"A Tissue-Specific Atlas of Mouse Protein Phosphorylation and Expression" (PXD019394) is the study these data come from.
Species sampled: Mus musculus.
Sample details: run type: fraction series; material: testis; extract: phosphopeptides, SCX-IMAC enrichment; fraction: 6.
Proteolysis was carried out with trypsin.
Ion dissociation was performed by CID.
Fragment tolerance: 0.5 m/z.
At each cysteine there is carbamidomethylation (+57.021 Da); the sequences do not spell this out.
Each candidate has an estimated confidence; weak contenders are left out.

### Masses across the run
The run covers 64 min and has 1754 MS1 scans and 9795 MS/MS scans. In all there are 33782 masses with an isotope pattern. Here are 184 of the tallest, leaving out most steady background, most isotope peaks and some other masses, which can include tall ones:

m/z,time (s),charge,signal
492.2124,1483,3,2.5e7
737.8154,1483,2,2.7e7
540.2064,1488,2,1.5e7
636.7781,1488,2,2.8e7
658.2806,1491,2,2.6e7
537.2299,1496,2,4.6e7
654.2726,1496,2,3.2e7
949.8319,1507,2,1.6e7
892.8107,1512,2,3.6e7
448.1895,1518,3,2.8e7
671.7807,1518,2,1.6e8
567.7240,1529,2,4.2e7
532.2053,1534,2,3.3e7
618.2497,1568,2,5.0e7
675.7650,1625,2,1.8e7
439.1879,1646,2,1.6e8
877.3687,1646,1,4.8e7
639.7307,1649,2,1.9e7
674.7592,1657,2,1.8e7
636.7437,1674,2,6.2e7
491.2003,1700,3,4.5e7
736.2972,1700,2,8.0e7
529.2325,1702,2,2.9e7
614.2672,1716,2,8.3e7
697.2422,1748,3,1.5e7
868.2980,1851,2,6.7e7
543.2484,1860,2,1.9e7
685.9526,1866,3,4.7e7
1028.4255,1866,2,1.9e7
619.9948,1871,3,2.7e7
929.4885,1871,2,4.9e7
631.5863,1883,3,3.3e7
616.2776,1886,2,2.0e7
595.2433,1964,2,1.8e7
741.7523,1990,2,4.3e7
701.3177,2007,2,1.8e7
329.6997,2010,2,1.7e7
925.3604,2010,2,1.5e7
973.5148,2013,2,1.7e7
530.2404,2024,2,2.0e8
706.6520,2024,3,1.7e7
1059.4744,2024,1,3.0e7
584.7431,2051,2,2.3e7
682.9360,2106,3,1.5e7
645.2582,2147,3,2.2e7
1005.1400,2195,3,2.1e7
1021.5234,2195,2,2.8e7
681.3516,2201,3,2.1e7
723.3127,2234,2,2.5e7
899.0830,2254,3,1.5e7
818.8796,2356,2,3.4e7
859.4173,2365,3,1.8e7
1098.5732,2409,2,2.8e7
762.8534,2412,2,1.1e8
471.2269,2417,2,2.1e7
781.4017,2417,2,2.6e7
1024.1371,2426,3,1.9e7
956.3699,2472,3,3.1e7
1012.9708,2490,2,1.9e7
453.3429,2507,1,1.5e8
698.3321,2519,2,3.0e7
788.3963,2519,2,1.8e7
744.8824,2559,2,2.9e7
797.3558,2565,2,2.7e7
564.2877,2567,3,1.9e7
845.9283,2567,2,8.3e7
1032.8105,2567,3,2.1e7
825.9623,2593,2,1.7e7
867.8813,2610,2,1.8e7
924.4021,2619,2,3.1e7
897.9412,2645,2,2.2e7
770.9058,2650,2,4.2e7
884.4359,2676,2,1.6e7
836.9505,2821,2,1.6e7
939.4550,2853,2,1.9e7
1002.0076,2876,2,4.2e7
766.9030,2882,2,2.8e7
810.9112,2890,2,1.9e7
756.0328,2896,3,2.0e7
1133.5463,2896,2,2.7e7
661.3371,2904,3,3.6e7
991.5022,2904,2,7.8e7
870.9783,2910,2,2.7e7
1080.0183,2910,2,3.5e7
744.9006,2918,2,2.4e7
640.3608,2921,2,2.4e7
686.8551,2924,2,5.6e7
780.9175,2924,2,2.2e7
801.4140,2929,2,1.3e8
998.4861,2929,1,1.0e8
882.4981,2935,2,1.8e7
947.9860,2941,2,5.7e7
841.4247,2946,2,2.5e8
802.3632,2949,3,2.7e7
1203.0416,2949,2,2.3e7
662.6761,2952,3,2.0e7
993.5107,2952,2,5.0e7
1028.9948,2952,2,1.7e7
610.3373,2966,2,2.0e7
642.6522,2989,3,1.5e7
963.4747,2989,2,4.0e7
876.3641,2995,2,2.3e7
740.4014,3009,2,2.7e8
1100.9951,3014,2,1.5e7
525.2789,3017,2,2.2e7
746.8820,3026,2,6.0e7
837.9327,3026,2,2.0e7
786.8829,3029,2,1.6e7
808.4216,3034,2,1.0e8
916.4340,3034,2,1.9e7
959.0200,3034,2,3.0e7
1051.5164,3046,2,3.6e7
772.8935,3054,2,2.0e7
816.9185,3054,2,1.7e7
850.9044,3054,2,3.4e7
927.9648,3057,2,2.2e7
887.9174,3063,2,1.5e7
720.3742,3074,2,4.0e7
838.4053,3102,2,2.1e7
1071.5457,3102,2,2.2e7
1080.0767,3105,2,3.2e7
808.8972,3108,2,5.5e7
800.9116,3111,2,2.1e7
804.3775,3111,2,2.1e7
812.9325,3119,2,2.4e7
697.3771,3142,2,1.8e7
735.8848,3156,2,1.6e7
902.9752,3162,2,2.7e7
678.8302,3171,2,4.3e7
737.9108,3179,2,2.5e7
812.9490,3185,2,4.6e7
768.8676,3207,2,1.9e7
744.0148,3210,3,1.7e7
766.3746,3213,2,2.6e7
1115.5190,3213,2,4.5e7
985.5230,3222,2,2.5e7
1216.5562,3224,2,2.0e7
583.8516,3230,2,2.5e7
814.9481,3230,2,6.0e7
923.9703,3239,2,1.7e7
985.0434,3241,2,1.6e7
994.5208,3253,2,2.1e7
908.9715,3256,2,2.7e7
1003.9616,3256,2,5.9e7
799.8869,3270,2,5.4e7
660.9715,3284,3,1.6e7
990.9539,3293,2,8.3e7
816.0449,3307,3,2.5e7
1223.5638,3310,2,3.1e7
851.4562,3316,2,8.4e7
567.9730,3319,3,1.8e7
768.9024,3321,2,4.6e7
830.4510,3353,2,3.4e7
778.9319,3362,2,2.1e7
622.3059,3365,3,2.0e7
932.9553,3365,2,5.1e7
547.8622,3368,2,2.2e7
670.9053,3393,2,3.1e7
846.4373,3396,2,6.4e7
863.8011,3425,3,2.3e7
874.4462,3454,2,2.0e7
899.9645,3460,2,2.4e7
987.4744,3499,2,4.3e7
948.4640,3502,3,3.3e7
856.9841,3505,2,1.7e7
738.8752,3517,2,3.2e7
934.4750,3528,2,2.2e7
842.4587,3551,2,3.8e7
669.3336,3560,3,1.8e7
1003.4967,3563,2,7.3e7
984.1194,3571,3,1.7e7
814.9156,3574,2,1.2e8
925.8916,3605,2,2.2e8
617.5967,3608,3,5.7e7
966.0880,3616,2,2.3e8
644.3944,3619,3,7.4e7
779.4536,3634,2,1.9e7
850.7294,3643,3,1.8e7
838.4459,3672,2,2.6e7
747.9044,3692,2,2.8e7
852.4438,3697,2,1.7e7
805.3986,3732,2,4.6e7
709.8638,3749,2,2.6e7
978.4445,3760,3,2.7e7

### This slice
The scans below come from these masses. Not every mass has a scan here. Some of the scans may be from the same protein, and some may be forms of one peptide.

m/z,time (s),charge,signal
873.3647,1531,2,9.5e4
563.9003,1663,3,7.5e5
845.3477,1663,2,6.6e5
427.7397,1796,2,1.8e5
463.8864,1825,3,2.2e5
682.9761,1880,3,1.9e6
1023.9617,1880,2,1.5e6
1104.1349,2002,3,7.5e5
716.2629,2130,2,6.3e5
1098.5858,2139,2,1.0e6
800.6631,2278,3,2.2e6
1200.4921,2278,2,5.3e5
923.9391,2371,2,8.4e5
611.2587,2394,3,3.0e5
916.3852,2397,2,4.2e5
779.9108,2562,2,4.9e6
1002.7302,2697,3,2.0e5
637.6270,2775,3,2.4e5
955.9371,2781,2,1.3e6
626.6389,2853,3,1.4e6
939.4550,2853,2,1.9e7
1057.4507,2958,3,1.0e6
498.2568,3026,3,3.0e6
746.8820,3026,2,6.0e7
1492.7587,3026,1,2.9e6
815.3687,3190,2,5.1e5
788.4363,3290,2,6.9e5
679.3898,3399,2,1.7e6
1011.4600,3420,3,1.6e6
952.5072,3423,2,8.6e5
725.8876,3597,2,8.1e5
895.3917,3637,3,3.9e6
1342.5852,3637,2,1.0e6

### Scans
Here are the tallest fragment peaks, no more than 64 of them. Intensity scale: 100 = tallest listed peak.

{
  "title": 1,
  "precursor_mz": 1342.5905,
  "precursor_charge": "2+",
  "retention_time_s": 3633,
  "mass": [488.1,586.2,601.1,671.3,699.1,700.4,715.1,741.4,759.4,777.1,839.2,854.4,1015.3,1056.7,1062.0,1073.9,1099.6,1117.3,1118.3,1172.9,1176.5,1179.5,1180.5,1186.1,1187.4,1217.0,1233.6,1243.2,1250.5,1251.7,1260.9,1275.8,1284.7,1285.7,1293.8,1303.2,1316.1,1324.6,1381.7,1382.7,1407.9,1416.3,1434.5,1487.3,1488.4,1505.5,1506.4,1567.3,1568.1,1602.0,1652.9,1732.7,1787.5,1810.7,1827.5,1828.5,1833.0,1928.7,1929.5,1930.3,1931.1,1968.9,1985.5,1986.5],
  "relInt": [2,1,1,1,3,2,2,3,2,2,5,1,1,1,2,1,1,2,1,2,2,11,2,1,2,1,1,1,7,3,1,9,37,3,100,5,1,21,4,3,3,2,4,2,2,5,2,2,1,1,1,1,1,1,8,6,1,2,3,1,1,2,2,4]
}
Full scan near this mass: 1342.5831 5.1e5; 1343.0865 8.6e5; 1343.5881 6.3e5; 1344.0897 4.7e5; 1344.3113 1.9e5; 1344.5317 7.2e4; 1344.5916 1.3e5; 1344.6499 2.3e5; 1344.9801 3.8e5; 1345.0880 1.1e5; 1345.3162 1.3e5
Fragment matches: 1179.5 = y10+, 1250.5 = y11+, 1381.7 = y12+, 1827.5 = y15+, 1928.7 = y16+, 699.1 = b5+, 1303.2 = b10+, 1434.5 = b11+, 1505.5 = b12+, 1929.5 = b16+, 488.1 = b4-H3PO4+, 601.1 = b5-H3PO4+, 839.2 = b7-H2O+, 1487.3 = b12-H2O+, 1732.7 = b15-H3PO4+, 1293.8 = precursor-H3PO4++, 1180.5 = y10+ isotope, 1382.7 = y12+ isotope, 1506.4 = b12+ isotope, 1828.5 = y15+ isotope
Candidate: RDS[+79.9663]FIGTPYWMAPEVVMCETSK
How sure: 98%
Source protein: STE20-like serine/threonine-protein kinase (Slk, O54988)

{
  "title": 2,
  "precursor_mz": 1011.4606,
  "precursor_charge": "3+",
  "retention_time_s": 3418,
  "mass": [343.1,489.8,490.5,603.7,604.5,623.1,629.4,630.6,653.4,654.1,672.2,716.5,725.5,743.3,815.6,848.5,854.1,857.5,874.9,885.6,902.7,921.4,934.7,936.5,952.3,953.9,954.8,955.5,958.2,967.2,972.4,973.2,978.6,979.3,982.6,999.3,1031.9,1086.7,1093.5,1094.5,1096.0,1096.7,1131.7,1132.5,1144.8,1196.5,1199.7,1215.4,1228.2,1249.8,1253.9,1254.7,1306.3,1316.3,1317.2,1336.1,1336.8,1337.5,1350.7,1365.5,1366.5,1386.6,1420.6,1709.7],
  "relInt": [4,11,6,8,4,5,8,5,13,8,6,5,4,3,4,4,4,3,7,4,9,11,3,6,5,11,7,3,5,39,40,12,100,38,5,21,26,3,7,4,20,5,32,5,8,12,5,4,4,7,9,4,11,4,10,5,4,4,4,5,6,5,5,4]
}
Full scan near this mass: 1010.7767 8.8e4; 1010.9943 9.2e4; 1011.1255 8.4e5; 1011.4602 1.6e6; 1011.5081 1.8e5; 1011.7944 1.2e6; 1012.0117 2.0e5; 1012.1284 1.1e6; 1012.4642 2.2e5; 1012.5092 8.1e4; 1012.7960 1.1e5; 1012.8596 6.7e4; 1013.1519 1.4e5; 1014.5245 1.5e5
Fragment matches: 629.4 = y5+, 489.8 = y8++, 1093.5 = y9+, 653.4 = y11++, 902.7 = y16++, 967.2 = y17++, 1031.9 = y18++, 1096.0 = y19++, 1131.7 = y20++, 1196.5 = y21++, 1253.9 = y22++, 953.9 = y25+++, 1228.2 = b11+, 623.1 = b6-H2O+, 672.2 = b7-H3PO4+, 743.3 = b8-H3PO4+, 952.3 = b9-H2O+, 921.4 = b18-H3PO4++ or y25-H3PO4+++, 1094.5 = y9+ isotope
Candidate: ATEGS[+79.9663]DEAEEEGSQLIVLDPDHPLMIR with an M+1 precursor
How sure: 65%
Competing matches: ATEGS[+79.9663]DEAEEEGSQ[+0.9840]LIVLDPDHPLMIR (20%); AT[+79.9663]EGSDEAEEEGSQLIVLDPDHPLMIR with an M+1 precursor (15%)
Source protein: Coiled-coil domain-containing protein 40 (Ccdc40, Q8BI79)

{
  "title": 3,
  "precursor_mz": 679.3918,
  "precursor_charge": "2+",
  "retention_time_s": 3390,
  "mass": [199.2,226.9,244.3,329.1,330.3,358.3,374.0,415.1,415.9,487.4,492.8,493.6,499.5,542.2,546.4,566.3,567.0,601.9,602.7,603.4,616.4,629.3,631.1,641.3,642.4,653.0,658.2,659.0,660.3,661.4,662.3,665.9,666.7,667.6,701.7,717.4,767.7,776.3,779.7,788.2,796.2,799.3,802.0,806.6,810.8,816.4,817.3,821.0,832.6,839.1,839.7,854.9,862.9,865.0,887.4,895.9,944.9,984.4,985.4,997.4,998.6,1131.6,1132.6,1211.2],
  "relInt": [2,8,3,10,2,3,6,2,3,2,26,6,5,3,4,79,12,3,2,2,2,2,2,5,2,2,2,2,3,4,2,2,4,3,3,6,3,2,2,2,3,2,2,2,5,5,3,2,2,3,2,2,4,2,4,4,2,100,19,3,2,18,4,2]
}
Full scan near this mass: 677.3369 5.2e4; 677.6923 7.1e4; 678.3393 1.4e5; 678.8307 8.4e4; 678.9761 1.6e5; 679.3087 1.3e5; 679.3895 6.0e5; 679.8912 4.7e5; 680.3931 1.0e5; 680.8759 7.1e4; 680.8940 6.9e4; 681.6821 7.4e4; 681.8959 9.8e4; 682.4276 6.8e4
Fragment matches: 487.4 = y4+, 717.4 = y6+, 816.4 = y7+, 887.4 = y8+, 984.4 = y9+, 492.8 = y9++, 1131.6 = y10+, 566.3 = y10++, 374.0 = b3+, 542.2 = b5+, 641.3 = b6+, 799.3 = y7-NH3+, 199.2 = a2+, 642.4 = b6+ isotope, 817.3 = y7+ isotope, 1132.6 = y10+ isotope
Candidate: LLFPAVDDNLLK
How sure: 99%
Source protein: DNA topoisomerase 2-beta (Top2b, Q64511)

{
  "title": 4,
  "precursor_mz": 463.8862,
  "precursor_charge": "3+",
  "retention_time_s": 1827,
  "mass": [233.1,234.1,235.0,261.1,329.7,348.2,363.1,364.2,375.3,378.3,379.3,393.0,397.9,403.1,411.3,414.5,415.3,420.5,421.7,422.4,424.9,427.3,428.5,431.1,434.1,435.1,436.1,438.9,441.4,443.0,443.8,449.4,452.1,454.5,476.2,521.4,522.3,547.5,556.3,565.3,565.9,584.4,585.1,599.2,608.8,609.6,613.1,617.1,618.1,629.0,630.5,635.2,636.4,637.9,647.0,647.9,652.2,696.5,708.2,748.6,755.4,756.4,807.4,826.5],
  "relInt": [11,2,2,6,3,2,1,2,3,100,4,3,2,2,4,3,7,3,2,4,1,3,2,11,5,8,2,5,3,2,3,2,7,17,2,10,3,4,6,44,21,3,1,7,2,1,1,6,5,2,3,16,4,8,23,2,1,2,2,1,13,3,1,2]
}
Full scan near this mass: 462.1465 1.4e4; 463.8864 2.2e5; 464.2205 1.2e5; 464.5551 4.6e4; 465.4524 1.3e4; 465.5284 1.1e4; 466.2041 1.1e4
Fragment matches: 521.4 = y5+, 329.7 = y6++, 755.4 = y7+, 378.3 = y7++, 565.3 = y11++, 647.0 = y12++, 348.2 = b3+, 635.2 = b6+, 233.1 = a2+, 522.3 = y5+ isotope, 636.4 = b6+ isotope, 756.4 = y7+ isotope
Candidate: PYSSAEPHVSGMK
How sure: 99%
Source protein: Transcription intermediary factor 1-beta (Trim28, Q62318)

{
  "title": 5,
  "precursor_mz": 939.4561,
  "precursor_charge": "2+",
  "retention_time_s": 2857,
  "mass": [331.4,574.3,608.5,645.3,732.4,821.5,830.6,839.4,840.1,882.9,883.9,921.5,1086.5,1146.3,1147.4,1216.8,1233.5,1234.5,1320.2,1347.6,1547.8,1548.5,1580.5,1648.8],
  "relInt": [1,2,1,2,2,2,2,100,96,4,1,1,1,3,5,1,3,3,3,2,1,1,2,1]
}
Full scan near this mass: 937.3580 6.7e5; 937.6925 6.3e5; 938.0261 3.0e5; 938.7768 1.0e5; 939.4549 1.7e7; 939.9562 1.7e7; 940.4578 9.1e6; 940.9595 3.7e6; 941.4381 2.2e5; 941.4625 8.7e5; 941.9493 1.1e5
Fragment matches: 574.3 = y5+, 839.4 = y15++, 882.9 = y16++, 732.4 = b7+, 1086.5 = b10+
Candidate: LSPPYSSPQEFAQDVGR
How sure: 99%
Source protein: Transcription intermediary factor 1-beta (Trim28, Q62318)

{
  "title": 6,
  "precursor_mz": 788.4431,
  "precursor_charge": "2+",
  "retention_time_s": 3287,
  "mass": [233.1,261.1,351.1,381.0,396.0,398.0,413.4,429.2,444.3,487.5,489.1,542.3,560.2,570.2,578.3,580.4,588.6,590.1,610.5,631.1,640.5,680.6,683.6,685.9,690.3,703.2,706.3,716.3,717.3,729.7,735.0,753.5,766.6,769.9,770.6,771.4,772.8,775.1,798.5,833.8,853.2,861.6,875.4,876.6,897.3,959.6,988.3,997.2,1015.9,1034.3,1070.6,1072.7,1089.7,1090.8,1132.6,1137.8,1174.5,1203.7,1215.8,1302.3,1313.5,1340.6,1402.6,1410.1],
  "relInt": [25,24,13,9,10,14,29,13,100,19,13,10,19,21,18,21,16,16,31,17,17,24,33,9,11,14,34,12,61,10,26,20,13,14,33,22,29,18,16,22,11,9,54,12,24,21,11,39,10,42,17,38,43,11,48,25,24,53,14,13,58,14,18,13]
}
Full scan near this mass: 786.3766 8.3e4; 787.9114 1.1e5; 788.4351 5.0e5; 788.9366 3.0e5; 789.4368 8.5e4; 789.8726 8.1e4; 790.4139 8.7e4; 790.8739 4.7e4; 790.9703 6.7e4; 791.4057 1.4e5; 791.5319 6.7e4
Fragment matches: nothing assigned
Candidate: no peptide assigned

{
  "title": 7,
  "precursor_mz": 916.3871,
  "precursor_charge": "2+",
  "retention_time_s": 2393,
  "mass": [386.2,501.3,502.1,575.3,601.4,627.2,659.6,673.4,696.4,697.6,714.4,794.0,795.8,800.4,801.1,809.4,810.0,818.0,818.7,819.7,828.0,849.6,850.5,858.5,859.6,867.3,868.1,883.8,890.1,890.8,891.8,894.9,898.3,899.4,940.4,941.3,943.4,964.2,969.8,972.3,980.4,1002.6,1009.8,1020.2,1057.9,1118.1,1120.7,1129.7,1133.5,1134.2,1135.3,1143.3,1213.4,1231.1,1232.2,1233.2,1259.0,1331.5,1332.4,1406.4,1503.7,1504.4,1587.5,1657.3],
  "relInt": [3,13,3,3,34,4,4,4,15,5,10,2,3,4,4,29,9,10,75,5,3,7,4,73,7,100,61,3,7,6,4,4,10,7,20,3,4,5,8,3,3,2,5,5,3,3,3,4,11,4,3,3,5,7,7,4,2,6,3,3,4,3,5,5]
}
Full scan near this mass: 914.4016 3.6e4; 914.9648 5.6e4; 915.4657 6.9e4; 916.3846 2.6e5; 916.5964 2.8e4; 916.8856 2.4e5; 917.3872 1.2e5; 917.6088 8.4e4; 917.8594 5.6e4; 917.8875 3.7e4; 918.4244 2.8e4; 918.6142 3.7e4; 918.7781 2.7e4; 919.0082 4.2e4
Fragment matches: 601.4 = y5+, 714.4 = y6+, 940.4 = y8+, 1331.5 = y11+, 1503.7 = y13+, 386.2 = b4+, 501.3 = b5+, 696.4 = y6-H2O+, 1587.5 = y14-NH3+, 627.2 = b7-H3PO4+, 972.3 = b9-NH3+, 1020.2 = b10-H3PO4+, 1133.5 = b11-H3PO4+, 1213.4 = b11-H2O+, 867.3 = precursor-H3PO4++, 502.1 = b5+ isotope, 941.3 = y8+ isotope, 1332.4 = y11+ isotope
Candidate: RATGDGS[+79.9663]S[+79.9663]PELPSLER
How sure: 99%
Source protein: Zinc finger protein 106 (Znf106, O88466)

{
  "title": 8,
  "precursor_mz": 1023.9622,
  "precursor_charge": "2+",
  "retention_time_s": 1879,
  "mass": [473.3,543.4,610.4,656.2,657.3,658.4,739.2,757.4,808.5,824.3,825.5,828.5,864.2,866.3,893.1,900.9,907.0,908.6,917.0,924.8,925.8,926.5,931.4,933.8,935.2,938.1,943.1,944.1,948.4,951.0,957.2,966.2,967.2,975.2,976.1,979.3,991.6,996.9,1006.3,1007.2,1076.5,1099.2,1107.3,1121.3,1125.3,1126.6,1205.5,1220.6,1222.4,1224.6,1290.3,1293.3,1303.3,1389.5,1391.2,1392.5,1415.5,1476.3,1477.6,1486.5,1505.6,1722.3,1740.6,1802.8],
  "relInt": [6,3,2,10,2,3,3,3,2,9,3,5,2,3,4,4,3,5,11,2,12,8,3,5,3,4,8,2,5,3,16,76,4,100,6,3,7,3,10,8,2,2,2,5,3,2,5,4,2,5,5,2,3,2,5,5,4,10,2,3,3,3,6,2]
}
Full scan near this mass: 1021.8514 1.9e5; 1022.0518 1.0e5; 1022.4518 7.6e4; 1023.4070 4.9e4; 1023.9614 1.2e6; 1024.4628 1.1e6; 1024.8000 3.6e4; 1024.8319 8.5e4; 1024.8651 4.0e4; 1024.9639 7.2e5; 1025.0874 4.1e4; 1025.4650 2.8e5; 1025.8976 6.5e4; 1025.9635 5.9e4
Fragment matches: 473.3 = y5+, 824.3 = y8+, 1290.3 = y12+, 543.4 = b5+, 656.2 = b6+, 757.4 = b7+, 828.5 = b8+, 1121.3 = y11-H3PO4+, 1293.3 = y13-H3PO4+, 1486.5 = y14-H2O+, 1505.6 = y15-H3PO4+, 925.8 = y18-H3PO4++, 739.2 = b7-H2O+, 1125.3 = b11-H3PO4+, 1205.5 = b11-H2O+, 1222.4 = b12-H3PO4+, 1389.5 = b13-H2O+, 1476.3 = b14-H3PO4+, 1740.6 = b16-H2O+, 1802.8 = b18-H3PO4+, 975.2 = precursor-H3PO4++, 657.3 = b6+ isotope
Candidate: VTDKVLTANS[+79.9663]NPSS[+79.9663]PSAAK
How sure: 70%
Competing matches: VTDKVLTANS[+79.9663]NPS[+79.9663]SPSAAK (20%)
Positional isomers that this scan does not fully resolve.
Source protein: MRG/MORF4L-binding protein (Mrgbp, Q9DAT2)

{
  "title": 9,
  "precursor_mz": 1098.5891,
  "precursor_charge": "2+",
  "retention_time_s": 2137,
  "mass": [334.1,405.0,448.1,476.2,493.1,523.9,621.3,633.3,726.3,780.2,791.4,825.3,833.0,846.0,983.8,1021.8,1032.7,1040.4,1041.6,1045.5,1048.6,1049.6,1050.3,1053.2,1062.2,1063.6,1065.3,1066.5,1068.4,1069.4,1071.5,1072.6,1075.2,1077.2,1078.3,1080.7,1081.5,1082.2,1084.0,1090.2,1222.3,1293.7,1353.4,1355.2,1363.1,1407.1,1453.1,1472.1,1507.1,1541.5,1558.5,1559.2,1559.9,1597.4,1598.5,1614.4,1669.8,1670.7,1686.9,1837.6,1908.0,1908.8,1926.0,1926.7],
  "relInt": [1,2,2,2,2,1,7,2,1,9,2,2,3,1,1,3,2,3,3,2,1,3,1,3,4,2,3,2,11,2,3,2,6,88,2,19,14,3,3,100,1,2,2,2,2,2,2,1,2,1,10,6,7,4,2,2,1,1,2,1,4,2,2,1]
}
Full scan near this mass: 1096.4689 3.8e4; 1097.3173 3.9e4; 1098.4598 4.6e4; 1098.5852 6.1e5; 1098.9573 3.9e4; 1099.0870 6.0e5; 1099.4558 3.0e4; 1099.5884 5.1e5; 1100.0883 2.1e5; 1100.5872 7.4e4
Fragment matches: 1080.7 = y12+, 780.2 = y18++, 1045.5 = b11+, 1063.6 = y12-NH3+, 621.3 = b6-NH3+, 1081.5 = y12+ isotope
Candidate: [+43.0058]-RAPAAQPPAAAAPSAVGSPAAAPR
How sure: 40%
Source protein: Coiled-coil-helix-coiled-coil-helix domain-containing protein 2 (Chchd2, Q9D1L0), if the peptide is right

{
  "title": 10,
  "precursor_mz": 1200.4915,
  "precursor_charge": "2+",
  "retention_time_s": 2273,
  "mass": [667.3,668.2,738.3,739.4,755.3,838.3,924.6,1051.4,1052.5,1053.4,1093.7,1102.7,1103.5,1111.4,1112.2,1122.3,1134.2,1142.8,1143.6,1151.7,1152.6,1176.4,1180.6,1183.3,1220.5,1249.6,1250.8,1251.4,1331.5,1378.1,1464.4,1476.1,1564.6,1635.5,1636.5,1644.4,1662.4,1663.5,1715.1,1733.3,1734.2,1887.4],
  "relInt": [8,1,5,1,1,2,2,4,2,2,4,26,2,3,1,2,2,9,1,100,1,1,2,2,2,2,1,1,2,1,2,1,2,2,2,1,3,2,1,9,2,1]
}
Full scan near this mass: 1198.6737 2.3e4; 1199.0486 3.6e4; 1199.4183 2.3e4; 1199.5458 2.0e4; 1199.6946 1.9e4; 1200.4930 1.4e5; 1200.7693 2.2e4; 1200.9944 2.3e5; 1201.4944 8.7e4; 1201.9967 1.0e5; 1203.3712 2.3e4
Fragment matches: 667.3 = y7+, 924.6 = y10+, 1053.4 = y11+, 1464.4 = y14+, 1051.4 = b9+, 1180.6 = b10+, 1733.3 = b15+, 1122.3 = y12-H3PO4+, 1251.4 = y13-H3PO4+, 1331.5 = y13-H2O+, 838.3 = b8-H3PO4+, 1564.6 = b14-H3PO4+, 1635.5 = b15-H3PO4+, 1151.7 = precursor-H3PO4++, 668.2 = y7+ isotope, 1052.5 = b9+ isotope, 1636.5 = b15-H3PO4+ isotope, 1734.2 = b15+ isotope
Candidate: GLEALRDT[+79.9663]DES[+79.9663]EGEAPGPSGPR
How sure: 90%
Source protein: EZH inhibitory protein (Ezhip, B1B0V2)

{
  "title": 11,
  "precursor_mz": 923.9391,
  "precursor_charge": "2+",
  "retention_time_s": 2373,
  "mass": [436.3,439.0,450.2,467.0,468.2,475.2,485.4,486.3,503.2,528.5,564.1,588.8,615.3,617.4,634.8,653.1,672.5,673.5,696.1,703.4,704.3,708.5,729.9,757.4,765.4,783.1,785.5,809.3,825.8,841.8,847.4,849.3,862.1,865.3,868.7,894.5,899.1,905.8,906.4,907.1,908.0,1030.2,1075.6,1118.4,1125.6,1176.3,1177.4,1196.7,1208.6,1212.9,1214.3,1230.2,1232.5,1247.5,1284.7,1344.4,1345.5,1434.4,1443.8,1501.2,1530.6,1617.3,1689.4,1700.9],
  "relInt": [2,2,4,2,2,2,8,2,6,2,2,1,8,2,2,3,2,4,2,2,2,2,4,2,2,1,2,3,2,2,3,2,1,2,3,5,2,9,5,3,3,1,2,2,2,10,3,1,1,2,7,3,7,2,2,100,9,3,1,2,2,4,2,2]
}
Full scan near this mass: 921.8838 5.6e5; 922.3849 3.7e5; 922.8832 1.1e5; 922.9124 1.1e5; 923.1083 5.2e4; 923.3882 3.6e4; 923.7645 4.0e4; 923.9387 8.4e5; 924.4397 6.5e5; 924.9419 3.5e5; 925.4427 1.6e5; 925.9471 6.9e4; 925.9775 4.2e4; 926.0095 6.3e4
Fragment matches: 615.3 = y5+, 1176.3 = y10+, 1344.4 = y12+, 1530.6 = y14+, 809.3 = y15++, 503.2 = b5+, 1232.5 = b12+, 1700.9 = b16+, 653.1 = b7-H2O+, 1214.3 = b12-H2O+, 475.2 = a5+, 1177.4 = y10+ isotope, 1345.5 = y12+ isotope
Candidate: TQSSVPAPDDAYPEIEK
How sure: 99%
Source protein: Securin (Pttg1, Q9CQJ7)

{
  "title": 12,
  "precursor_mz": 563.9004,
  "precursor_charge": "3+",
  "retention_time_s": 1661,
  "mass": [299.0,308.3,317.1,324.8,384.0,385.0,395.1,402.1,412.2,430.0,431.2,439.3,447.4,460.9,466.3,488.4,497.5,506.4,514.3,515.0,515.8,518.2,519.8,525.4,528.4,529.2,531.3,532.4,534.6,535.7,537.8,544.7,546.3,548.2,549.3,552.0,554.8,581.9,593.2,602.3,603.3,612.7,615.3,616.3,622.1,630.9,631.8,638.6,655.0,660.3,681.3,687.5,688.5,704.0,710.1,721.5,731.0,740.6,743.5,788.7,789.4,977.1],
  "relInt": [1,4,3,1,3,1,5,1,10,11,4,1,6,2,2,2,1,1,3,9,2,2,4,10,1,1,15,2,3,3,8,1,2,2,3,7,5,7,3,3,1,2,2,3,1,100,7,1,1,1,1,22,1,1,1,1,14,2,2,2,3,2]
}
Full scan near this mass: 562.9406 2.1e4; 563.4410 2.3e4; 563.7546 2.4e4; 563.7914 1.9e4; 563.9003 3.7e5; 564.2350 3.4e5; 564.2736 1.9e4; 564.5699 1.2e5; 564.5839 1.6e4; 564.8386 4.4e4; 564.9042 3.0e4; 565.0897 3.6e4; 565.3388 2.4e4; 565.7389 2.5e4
Fragment matches: 308.3 = y6++, 447.4 = y8++, 630.9 = y11++, 687.5 = y12++, 731.0 = y13++, 317.1 = b4+, 430.0 = b5+, 616.3 = b7+, 581.9 = y11-H3PO4++, 412.2 = b5-H2O+, 537.8 = y9++ or b11-H3PO4++, 531.3 = precursor-H3PO4+++, 431.2 = b5+ isotope
Candidate: GGDSIGET[+79.9663]PT[+79.9663]PGASKR
How sure: 98%
Source protein: Splicing factor 3B subunit 1 (Sf3b1, Q99NB9)

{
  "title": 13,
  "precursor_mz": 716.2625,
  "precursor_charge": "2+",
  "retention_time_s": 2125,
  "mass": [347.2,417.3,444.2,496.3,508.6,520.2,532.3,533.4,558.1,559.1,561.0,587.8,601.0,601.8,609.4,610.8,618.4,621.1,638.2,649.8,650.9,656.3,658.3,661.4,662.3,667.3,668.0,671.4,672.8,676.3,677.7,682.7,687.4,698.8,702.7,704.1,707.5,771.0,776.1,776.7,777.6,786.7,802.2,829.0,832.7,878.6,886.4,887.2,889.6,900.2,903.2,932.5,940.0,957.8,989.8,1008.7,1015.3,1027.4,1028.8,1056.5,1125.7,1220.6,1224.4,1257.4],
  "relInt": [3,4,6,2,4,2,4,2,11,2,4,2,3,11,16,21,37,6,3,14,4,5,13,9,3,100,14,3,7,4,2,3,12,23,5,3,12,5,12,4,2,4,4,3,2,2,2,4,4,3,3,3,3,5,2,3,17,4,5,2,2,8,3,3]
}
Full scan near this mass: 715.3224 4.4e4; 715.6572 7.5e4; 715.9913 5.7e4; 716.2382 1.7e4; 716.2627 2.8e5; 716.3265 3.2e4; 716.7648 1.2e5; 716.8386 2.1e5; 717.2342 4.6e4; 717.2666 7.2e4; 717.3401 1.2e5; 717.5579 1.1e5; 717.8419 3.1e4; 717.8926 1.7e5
Fragment matches: 417.3 = y3+, 532.3 = y4+, 661.4 = y5+, 776.1 = y6+, 1056.5 = y8+, 656.3 = b5+, 900.2 = b7+, 1015.3 = b8+, 1257.4 = b10+, 558.1 = b5-H3PO4+, 638.2 = b5-H2O+, 802.2 = b7-H3PO4+, 667.3 = precursor-H3PO4++, 707.5 = precursor-H2O++, 559.1 = b5-H3PO4+ isotope, 662.3 = y5+ isotope
Candidate: AHS[+79.9663]S[+79.9663]LDEDLER
How sure: 99%
Source protein: Inactive serine/threonine-protein kinase TEX14 (Tex14, Q7M6U3)

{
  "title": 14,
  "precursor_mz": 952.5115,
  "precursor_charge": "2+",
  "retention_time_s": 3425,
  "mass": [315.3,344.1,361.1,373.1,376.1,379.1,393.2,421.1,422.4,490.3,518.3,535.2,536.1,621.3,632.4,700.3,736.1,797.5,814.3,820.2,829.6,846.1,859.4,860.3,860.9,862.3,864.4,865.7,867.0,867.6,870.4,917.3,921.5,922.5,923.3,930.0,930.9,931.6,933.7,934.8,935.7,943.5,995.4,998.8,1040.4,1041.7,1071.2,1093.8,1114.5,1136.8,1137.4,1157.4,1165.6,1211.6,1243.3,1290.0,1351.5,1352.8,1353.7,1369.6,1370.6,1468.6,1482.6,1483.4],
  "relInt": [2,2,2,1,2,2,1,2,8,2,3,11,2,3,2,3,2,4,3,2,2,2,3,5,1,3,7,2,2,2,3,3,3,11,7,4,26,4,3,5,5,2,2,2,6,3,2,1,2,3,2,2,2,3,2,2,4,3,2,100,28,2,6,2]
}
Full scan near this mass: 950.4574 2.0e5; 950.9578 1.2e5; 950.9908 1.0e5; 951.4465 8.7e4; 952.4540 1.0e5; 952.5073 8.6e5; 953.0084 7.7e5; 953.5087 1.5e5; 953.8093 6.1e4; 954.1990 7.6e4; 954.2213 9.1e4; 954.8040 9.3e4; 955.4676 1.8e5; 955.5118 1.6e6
Fragment matches: 797.5 = y7+, 1040.4 = y9+, 1369.6 = y12+, 1482.6 = y13+, 535.2 = b4+, 864.4 = b7+, 1351.5 = y12-H2O+, 536.1 = b4+ isotope, 1370.6 = y12+ isotope, 1483.4 = y13+ isotope
Candidate: [+43.0058]-QLHIPTMENGPELILR
How sure: 40%
Source protein: Branched-chain-amino-acid aminotransferase, mitochondrial (Bcat2, O35855), if the peptide is right

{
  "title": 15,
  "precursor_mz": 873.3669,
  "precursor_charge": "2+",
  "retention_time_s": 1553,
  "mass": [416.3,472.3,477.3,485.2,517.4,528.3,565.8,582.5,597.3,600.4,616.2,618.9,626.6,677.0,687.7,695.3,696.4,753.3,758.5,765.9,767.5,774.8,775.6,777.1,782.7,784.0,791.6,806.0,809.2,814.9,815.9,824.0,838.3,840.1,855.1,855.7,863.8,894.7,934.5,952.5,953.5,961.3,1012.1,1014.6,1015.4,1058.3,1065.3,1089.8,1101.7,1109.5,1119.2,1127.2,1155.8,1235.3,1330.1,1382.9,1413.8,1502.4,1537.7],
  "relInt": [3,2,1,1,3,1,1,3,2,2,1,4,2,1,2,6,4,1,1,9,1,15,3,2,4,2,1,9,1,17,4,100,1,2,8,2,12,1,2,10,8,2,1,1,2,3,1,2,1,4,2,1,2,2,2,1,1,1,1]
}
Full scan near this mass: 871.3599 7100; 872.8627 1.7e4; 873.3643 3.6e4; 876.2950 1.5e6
Fragment matches: 416.3 = y4+, 855.1 = y9+, 952.5 = y10+, 1058.3 = b9+, 934.5 = y10-H2O+, 528.3 = b5-H3PO4+, 695.3 = b6-H3PO4+, 824.0 = precursor-H3PO4++, 863.8 = precursor-H2O++, 696.4 = b6-H3PO4+ isotope, 953.5 = y10+ isotope
Candidate: KS[+79.9663]QSDS[+79.9663]PPASPSPTAK with an M+1 precursor
How sure: 55%
Competing matches: KSQS[+79.9663]DS[+79.9663]PPASPSPTAK with an M+1 precursor (35%)
Positional isomers that this scan does not fully resolve.
Source protein: Protein phosphatase 1, regulatory subunit 12B (Ppp1r12b, A0A571BGD8)

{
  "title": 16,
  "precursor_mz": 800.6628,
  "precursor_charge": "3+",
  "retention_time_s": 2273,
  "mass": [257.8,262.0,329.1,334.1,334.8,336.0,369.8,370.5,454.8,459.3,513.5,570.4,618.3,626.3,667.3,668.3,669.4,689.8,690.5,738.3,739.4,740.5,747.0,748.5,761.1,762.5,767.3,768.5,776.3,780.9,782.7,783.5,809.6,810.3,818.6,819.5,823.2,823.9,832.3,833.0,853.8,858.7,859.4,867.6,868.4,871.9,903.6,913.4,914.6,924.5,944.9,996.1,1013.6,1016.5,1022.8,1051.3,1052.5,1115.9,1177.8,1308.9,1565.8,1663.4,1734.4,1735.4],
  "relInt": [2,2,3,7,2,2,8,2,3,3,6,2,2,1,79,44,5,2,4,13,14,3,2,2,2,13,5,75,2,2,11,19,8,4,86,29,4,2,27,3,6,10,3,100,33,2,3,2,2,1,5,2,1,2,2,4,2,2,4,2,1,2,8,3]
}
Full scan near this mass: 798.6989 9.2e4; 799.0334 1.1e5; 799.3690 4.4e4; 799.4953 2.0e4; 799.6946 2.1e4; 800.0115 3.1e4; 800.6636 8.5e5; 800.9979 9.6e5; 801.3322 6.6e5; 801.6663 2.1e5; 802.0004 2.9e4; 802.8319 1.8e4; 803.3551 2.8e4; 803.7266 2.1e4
Fragment matches: 329.1 = y3+, 513.5 = y5+, 570.4 = y6+, 667.3 = y7+, 334.1 = y7++, 369.8 = y8++, 924.5 = y10+, 1115.9 = y20++, 767.3 = b13++, 782.7 = b14-H3PO4++, 818.6 = b15-H3PO4++, 858.7 = b15-H2O++, 832.3 = b14++ or y16-H3PO4++, 867.6 = y9+ or b15++, 668.3 = y7+ isotope
Candidate: GLEALRDT[+79.9663]DES[+79.9663]EGEAPGPSGPR
How sure: 90%
Source protein: EZH inhibitory protein (Ezhip, B1B0V2)

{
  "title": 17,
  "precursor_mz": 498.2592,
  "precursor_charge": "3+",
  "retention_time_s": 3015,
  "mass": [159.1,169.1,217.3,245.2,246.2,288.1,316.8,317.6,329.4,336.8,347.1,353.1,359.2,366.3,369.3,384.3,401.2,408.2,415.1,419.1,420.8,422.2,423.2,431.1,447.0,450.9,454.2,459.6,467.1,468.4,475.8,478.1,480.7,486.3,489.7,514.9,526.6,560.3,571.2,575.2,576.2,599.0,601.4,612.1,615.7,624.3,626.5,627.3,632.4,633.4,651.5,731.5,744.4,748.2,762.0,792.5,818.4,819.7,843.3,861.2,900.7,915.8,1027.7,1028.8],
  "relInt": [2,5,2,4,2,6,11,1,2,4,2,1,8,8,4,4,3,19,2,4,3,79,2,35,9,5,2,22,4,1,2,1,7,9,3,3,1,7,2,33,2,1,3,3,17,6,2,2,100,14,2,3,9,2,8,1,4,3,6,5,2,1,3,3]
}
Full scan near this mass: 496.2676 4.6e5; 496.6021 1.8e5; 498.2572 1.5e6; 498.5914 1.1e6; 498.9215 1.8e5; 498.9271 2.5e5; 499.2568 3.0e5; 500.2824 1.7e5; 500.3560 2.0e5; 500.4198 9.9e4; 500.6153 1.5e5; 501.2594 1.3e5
Fragment matches: 575.2 = y5+, 632.4 = y6+, 316.8 = y6++, 366.3 = y7++, 818.4 = y8+, 467.1 = y9++, 245.2 = b2+, 447.0 = b4+, 560.3 = b5+, 762.0 = b7+, 861.2 = b8+, 431.1 = b8++, 459.6 = b9++, 624.3 = b12++, 843.3 = b8-H2O+, 422.2 = b8-H2O++, 576.2 = y5+ isotope, 633.4 = y6+ isotope
Candidate: LMAMIDSVGPMTVK
How sure: 99%
Source protein: Testis-expressed protein 101 (Tex101, Q9JMI7)

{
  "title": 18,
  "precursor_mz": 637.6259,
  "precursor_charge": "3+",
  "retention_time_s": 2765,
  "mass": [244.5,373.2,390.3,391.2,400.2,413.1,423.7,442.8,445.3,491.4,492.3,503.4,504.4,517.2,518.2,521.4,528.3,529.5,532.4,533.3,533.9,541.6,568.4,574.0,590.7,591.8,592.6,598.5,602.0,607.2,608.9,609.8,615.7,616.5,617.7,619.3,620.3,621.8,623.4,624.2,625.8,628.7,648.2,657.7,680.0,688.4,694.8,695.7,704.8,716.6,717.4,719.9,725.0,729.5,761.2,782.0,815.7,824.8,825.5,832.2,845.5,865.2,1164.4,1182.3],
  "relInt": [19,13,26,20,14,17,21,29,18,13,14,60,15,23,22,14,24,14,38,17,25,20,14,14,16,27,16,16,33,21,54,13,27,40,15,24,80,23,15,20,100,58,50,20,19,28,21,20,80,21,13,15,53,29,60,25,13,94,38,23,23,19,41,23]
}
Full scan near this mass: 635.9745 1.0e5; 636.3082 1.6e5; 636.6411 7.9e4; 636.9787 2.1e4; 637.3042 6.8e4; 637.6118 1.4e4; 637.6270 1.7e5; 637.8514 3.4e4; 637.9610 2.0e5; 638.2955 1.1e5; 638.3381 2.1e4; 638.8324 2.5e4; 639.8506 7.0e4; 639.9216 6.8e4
Fragment matches: 390.3 = y3+, 503.4 = y4+, 616.5 = y5+, 729.5 = y6+, 541.6 = b10++, 591.8 = b11++, 648.2 = b12++, 704.8 = b13++, 761.2 = b14++, 825.5 = b15++, 373.2 = y3-NH3+, 598.5 = y5-H2O+, 532.4 = b10-H2O++, 504.4 = y4+ isotope
Candidate: MLGDTCADCGTILLQDK
How sure: 90%
Source protein: Protein ZNRD2 (Znrd2, P56873)

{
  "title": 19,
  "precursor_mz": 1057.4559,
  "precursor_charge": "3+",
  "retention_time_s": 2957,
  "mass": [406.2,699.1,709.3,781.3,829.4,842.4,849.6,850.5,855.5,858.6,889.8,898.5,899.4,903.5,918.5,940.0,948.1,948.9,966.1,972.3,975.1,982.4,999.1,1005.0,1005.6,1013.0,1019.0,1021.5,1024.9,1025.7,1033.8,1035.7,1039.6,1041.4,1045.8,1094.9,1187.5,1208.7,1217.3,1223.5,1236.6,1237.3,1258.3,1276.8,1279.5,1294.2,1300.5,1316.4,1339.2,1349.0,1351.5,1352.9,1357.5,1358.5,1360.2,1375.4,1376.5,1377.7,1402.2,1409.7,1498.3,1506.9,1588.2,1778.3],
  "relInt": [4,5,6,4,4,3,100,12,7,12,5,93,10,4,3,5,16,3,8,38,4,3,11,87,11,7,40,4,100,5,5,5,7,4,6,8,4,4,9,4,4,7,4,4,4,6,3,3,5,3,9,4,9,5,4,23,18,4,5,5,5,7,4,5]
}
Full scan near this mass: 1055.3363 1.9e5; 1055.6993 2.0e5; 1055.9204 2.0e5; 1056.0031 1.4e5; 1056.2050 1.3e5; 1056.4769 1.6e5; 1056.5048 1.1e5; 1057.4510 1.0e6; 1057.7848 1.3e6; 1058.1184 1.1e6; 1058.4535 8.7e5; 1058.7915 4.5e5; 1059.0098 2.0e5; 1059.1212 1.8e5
Fragment matches: 898.5 = y16++, 948.1 = y17++, 1021.5 = y18++, 1236.6 = y22++, 1294.2 = y23++, 1351.5 = y24++, 1506.9 = y27++, 1005.0 = y27+++, 699.1 = b7+, 1375.4 = b13+, 1187.5 = y22-H3PO4++, 1352.9 = y25-H3PO4++, 982.4 = b10-H2O+, 1357.5 = b13-H2O+, 1035.7 = b20-H3PO4++, 849.6 = y15++ or y16-H3PO4++, 999.1 = y27-H2O+++ or y27-NH3+++, 1024.9 = precursor-H3PO4+++, 1358.5 = b13-H2O+ isotope, 1376.5 = b13+ isotope
Candidate: ASPITNDGEDEFVPS[+79.9663]DGLDKDEYAFSSGK
How sure: 50%
Competing matches: ASPITNDGEDEFVPSDGLDKDEYAFS[+79.9663]SGK (20%); ASPITNDGEDEFVPSDGLDKDEYAFSS[+79.9663]GK (20%)
Positional isomers that this scan does not fully resolve.
Source protein: DNA topoisomerase 2-beta (Top2b, Q64511)

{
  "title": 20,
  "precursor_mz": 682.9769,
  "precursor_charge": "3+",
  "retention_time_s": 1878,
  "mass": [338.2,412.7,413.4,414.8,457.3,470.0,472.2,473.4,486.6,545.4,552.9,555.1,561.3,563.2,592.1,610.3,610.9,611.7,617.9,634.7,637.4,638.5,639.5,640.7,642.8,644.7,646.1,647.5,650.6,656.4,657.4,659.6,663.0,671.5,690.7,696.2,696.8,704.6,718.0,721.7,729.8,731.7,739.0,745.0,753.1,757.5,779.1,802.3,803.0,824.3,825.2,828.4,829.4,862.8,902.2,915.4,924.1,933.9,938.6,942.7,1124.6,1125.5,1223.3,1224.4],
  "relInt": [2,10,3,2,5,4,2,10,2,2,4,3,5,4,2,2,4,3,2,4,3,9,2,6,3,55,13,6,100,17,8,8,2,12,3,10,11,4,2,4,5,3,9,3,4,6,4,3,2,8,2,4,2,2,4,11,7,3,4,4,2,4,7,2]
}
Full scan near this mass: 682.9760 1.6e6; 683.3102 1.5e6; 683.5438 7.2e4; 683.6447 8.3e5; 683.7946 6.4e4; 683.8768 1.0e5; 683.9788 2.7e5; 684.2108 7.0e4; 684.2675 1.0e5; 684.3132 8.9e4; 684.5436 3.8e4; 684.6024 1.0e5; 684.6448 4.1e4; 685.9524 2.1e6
Fragment matches: 473.4 = y5+, 824.3 = y8+, 412.7 = y8++, 646.1 = y12++, 802.3 = y15++, 924.1 = y17++, 656.4 = b6+, 757.5 = b7+, 828.4 = b8+, 561.3 = y11-H3PO4++, 647.5 = y13-H3PO4++, 638.5 = b6-H2O+, 1125.5 = b11-H3PO4+, 563.2 = b11-H3PO4++, 739.0 = b14-H3PO4++, 902.2 = b18-H3PO4++, 696.2 = y13++ or b13-NH3++, 650.6 = precursor-H3PO4+++, 657.4 = b6+ isotope, 825.2 = y8+ isotope, 829.4 = b8+ isotope
Candidate: VTDKVLTANS[+79.9663]NPSS[+79.9663]PSAAK
How sure: 85%
Competing matches: VTDKVLTANS[+79.9663]NPS[+79.9663]SPSAAK (10%)
Positional isomers that this scan does not fully resolve.
Source protein: MRG/MORF4L-binding protein (Mrgbp, Q9DAT2)

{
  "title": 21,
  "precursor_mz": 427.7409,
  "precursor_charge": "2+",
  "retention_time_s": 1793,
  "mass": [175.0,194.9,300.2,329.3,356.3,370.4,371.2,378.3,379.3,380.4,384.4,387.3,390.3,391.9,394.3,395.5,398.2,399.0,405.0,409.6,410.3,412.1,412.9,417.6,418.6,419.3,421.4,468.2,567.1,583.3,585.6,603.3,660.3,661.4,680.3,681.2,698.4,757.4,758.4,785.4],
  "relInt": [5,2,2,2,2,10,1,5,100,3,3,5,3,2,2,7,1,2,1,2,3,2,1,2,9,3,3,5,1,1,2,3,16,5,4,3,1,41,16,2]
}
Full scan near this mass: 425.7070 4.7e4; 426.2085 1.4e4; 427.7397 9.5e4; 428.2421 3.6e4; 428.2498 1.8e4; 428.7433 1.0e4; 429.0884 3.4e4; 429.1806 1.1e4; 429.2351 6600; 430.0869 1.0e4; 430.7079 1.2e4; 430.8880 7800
Fragment matches: 175.0 = y1+, 387.3 = y3+, 603.3 = y5+, 660.3 = y6+, 757.4 = y7+, 379.3 = y7++, 468.2 = b5+, 680.3 = b7+, 370.4 = y7-H2O++, 418.6 = precursor-H2O++, 661.4 = y6+ isotope, 758.4 = y7+ isotope
Candidate: PPGSEVLR
How sure: 99%
Source protein: Serum paraoxonase/arylesterase 1 (Pon1, P52430) (or a close relative)

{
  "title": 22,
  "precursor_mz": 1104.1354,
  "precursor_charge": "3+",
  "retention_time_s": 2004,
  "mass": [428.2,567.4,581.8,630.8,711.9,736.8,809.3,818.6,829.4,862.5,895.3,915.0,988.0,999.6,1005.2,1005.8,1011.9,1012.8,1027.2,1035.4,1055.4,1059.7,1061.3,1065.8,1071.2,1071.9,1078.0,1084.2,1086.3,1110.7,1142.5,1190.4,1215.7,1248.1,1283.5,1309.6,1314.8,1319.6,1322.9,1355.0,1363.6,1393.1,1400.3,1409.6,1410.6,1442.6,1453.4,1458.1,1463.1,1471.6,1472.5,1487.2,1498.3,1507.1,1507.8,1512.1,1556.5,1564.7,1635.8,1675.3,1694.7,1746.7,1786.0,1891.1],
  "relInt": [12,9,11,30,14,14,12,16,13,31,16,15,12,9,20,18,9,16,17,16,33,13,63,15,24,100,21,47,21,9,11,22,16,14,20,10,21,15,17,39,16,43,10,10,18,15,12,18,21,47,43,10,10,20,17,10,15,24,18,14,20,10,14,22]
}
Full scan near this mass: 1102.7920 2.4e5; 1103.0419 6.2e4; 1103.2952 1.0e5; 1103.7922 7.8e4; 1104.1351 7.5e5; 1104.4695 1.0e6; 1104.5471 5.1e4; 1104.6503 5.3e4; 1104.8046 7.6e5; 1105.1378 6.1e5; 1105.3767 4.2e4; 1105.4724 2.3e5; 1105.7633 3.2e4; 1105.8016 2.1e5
Fragment matches: 428.2 = y4+, 1035.4 = y9+, 630.8 = y11++, 1507.8 = y13+, 1564.7 = y14+, 1635.8 = y15+, 818.6 = y15++, 1061.3 = y20++, 1283.5 = y24++, 1363.6 = y25++, 1471.6 = y27++, 1507.1 = y28++, 1005.2 = y28+++, 1190.4 = b11+, 1746.7 = b17+, 1409.6 = y13-H3PO4+, 988.0 = y18-H2O++, 1314.8 = y25-H3PO4++, 1458.1 = y28-H3PO4++, 1498.3 = y28-H2O++, 567.4 = b6-H2O+, 1393.1 = b27-H3PO4++, 829.4 = b16-H2O++ or b8-NH3+, 1556.5 = y30-H3PO4++ or y29++, 1071.9 = precursor-H3PO4+++
Candidate: TPVASECTQTDGAEEVAGSCPQTTTHS[+79.9663]PPSK
How sure: 60%
Competing matches: TPVASECTQTDGAEEVAGSCPQTT[+79.9663]THSPPSK (10%); TPVASECTQTDGAEEVAGSCPQTTT[+79.9663]HSPPSK (10%); TPVASECTQTDGAEEVAGSCPQT[+79.9663]TTHSPPSK (10%)
Positional isomers that this scan does not fully resolve.
Source protein: Ubiquitin carboxyl-terminal hydrolase BAP1 (Bap1, Q99PU7)

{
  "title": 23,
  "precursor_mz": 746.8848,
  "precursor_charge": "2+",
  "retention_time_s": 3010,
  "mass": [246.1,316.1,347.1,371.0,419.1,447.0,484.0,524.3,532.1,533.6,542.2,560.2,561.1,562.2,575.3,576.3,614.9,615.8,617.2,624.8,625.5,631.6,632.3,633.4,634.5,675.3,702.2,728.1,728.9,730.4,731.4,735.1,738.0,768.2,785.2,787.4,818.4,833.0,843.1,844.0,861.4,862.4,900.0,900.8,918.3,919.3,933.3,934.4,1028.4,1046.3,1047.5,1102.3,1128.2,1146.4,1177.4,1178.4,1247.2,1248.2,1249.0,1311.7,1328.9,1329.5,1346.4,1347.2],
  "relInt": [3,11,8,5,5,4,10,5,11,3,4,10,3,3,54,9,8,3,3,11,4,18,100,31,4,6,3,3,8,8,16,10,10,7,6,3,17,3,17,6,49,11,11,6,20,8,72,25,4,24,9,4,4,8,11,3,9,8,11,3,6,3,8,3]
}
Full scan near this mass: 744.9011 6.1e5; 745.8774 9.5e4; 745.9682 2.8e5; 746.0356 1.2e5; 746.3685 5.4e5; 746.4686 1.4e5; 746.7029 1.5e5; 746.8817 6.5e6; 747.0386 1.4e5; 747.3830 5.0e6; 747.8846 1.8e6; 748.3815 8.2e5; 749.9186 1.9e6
Same neutral mass as scan 17, at another charge and at about the same time. Shared peaks include that scan's b4+, b5+, b8+, y5+, y6+ and y8+.
Fragment matches: 246.1 = y2+, 347.1 = y3+, 575.3 = y5+, 632.3 = y6+, 731.4 = y7+, 818.4 = y8+, 933.3 = y9+, 1046.3 = y10+, 1177.4 = y11+, 624.8 = y12++, 316.1 = b3+, 447.0 = b4+, 560.2 = b5+, 675.3 = b6+, 861.4 = b8+, 918.3 = b9+, 1146.4 = b11+, 1346.4 = b13+, 1028.4 = y10-H2O+, 542.2 = b5-H2O+, 419.1 = a4+, 532.1 = a5+, 738.0 = precursor-H2O++, 561.1 = b5+ isotope, 576.3 = y5+ isotope, 633.4 = y6+ isotope, 862.4 = b8+ isotope, 919.3 = b9+ isotope, 934.4 = y9+ isotope, 1178.4 = y11+ isotope
Candidate: LMAMIDSVGPMTVK
How sure: 99%
Source protein: Testis-expressed protein 101 (Tex101, Q9JMI7)

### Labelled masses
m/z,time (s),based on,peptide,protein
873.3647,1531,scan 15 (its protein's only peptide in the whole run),KS[+79.9663]QSDS[+79.9663]PPASPSPTAK with an M+1 precursor (site uncertain),Ppp1r12b (rests on one peptide)
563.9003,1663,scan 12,GGDSIGET[+79.9663]PT[+79.9663]PGASKR,Sf3b1
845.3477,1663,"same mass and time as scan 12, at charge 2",GGDSIGET[+79.9663]PT[+79.9663]PGASKR,Sf3b1
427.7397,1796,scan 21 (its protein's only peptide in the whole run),PPGSEVLR,Pon1 (or a close relative) (rests on one peptide)
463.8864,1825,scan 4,PYSSAEPHVSGMK,Trim28
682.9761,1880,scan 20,VTDKVLTANS[+79.9663]NPSS[+79.9663]PSAAK (site uncertain),Mrgbp
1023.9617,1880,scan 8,VTDKVLTANS[+79.9663]NPSS[+79.9663]PSAAK (site uncertain),Mrgbp
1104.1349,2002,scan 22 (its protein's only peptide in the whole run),TPVASECTQTDGAEEVAGSCPQTTTHS[+79.9663]PPSK (site uncertain),Bap1 (rests on one peptide)
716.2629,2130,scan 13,AHS[+79.9663]S[+79.9663]LDEDLER,Tex14
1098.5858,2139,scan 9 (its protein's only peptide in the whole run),[+43.0058]-RAPAAQPPAAAAPSAVGSPAAAPR (only a guess),"Chchd2, if the peptide is right (rests on one peptide)"
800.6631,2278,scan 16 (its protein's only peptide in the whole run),GLEALRDT[+79.9663]DES[+79.9663]EGEAPGPSGPR,Ezhip (rests on one peptide)
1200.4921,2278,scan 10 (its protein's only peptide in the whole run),GLEALRDT[+79.9663]DES[+79.9663]EGEAPGPSGPR,Ezhip (rests on one peptide)
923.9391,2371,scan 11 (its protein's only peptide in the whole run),TQSSVPAPDDAYPEIEK,Pttg1 (rests on one peptide)
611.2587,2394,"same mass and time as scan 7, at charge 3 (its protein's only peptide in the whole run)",RATGDGS[+79.9663]S[+79.9663]PELPSLER,Znf106 (rests on one peptide)
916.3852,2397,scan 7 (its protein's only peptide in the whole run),RATGDGS[+79.9663]S[+79.9663]PELPSLER,Znf106 (rests on one peptide)
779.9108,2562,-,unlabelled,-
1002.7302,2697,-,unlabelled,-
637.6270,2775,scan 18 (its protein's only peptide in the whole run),MLGDTCADCGTILLQDK,Znrd2 (rests on one peptide)
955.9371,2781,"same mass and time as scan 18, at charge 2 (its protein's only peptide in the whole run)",MLGDTCADCGTILLQDK,Znrd2 (rests on one peptide)
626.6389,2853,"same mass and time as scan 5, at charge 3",LSPPYSSPQEFAQDVGR,Trim28
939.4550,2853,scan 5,LSPPYSSPQEFAQDVGR,Trim28
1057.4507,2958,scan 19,ASPITNDGEDEFVPS[+79.9663]DGLDKDEYAFSSGK (site uncertain),Top2b
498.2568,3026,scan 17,LMAMIDSVGPMTVK,Tex101
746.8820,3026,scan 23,LMAMIDSVGPMTVK,Tex101
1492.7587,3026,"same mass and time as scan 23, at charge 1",LMAMIDSVGPMTVK,Tex101
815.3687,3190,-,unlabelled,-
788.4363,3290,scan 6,unlabelled,-
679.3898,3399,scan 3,LLFPAVDDNLLK,Top2b
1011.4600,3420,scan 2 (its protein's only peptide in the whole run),ATEGS[+79.9663]DEAEEEGSQLIVLDPDHPLMIR with an M+1 precursor (modification uncertain),Ccdc40 (rests on one peptide)
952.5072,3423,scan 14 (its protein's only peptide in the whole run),[+43.0058]-QLHIPTMENGPELILR (only a guess),"Bcat2, if the peptide is right (rests on one peptide)"
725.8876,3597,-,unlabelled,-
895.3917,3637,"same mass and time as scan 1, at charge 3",RDS[+79.9663]FIGTPYWMAPEVVMCETSK,Slk
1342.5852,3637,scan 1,RDS[+79.9663]FIGTPYWMAPEVVMCETSK,Slk

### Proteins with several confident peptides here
- Scans 3 and 19: 2 peptides of DNA topoisomerase 2-beta (Top2b, Q64511). These scans cover residues 825-836 and 1386-1414 of its 1612 residues.
- Scans 4 and 5: 2 peptides of Transcription intermediary factor 1-beta (Trim28, Q62318). These scans cover residues 457-469 and 751-767 of its 834 residues.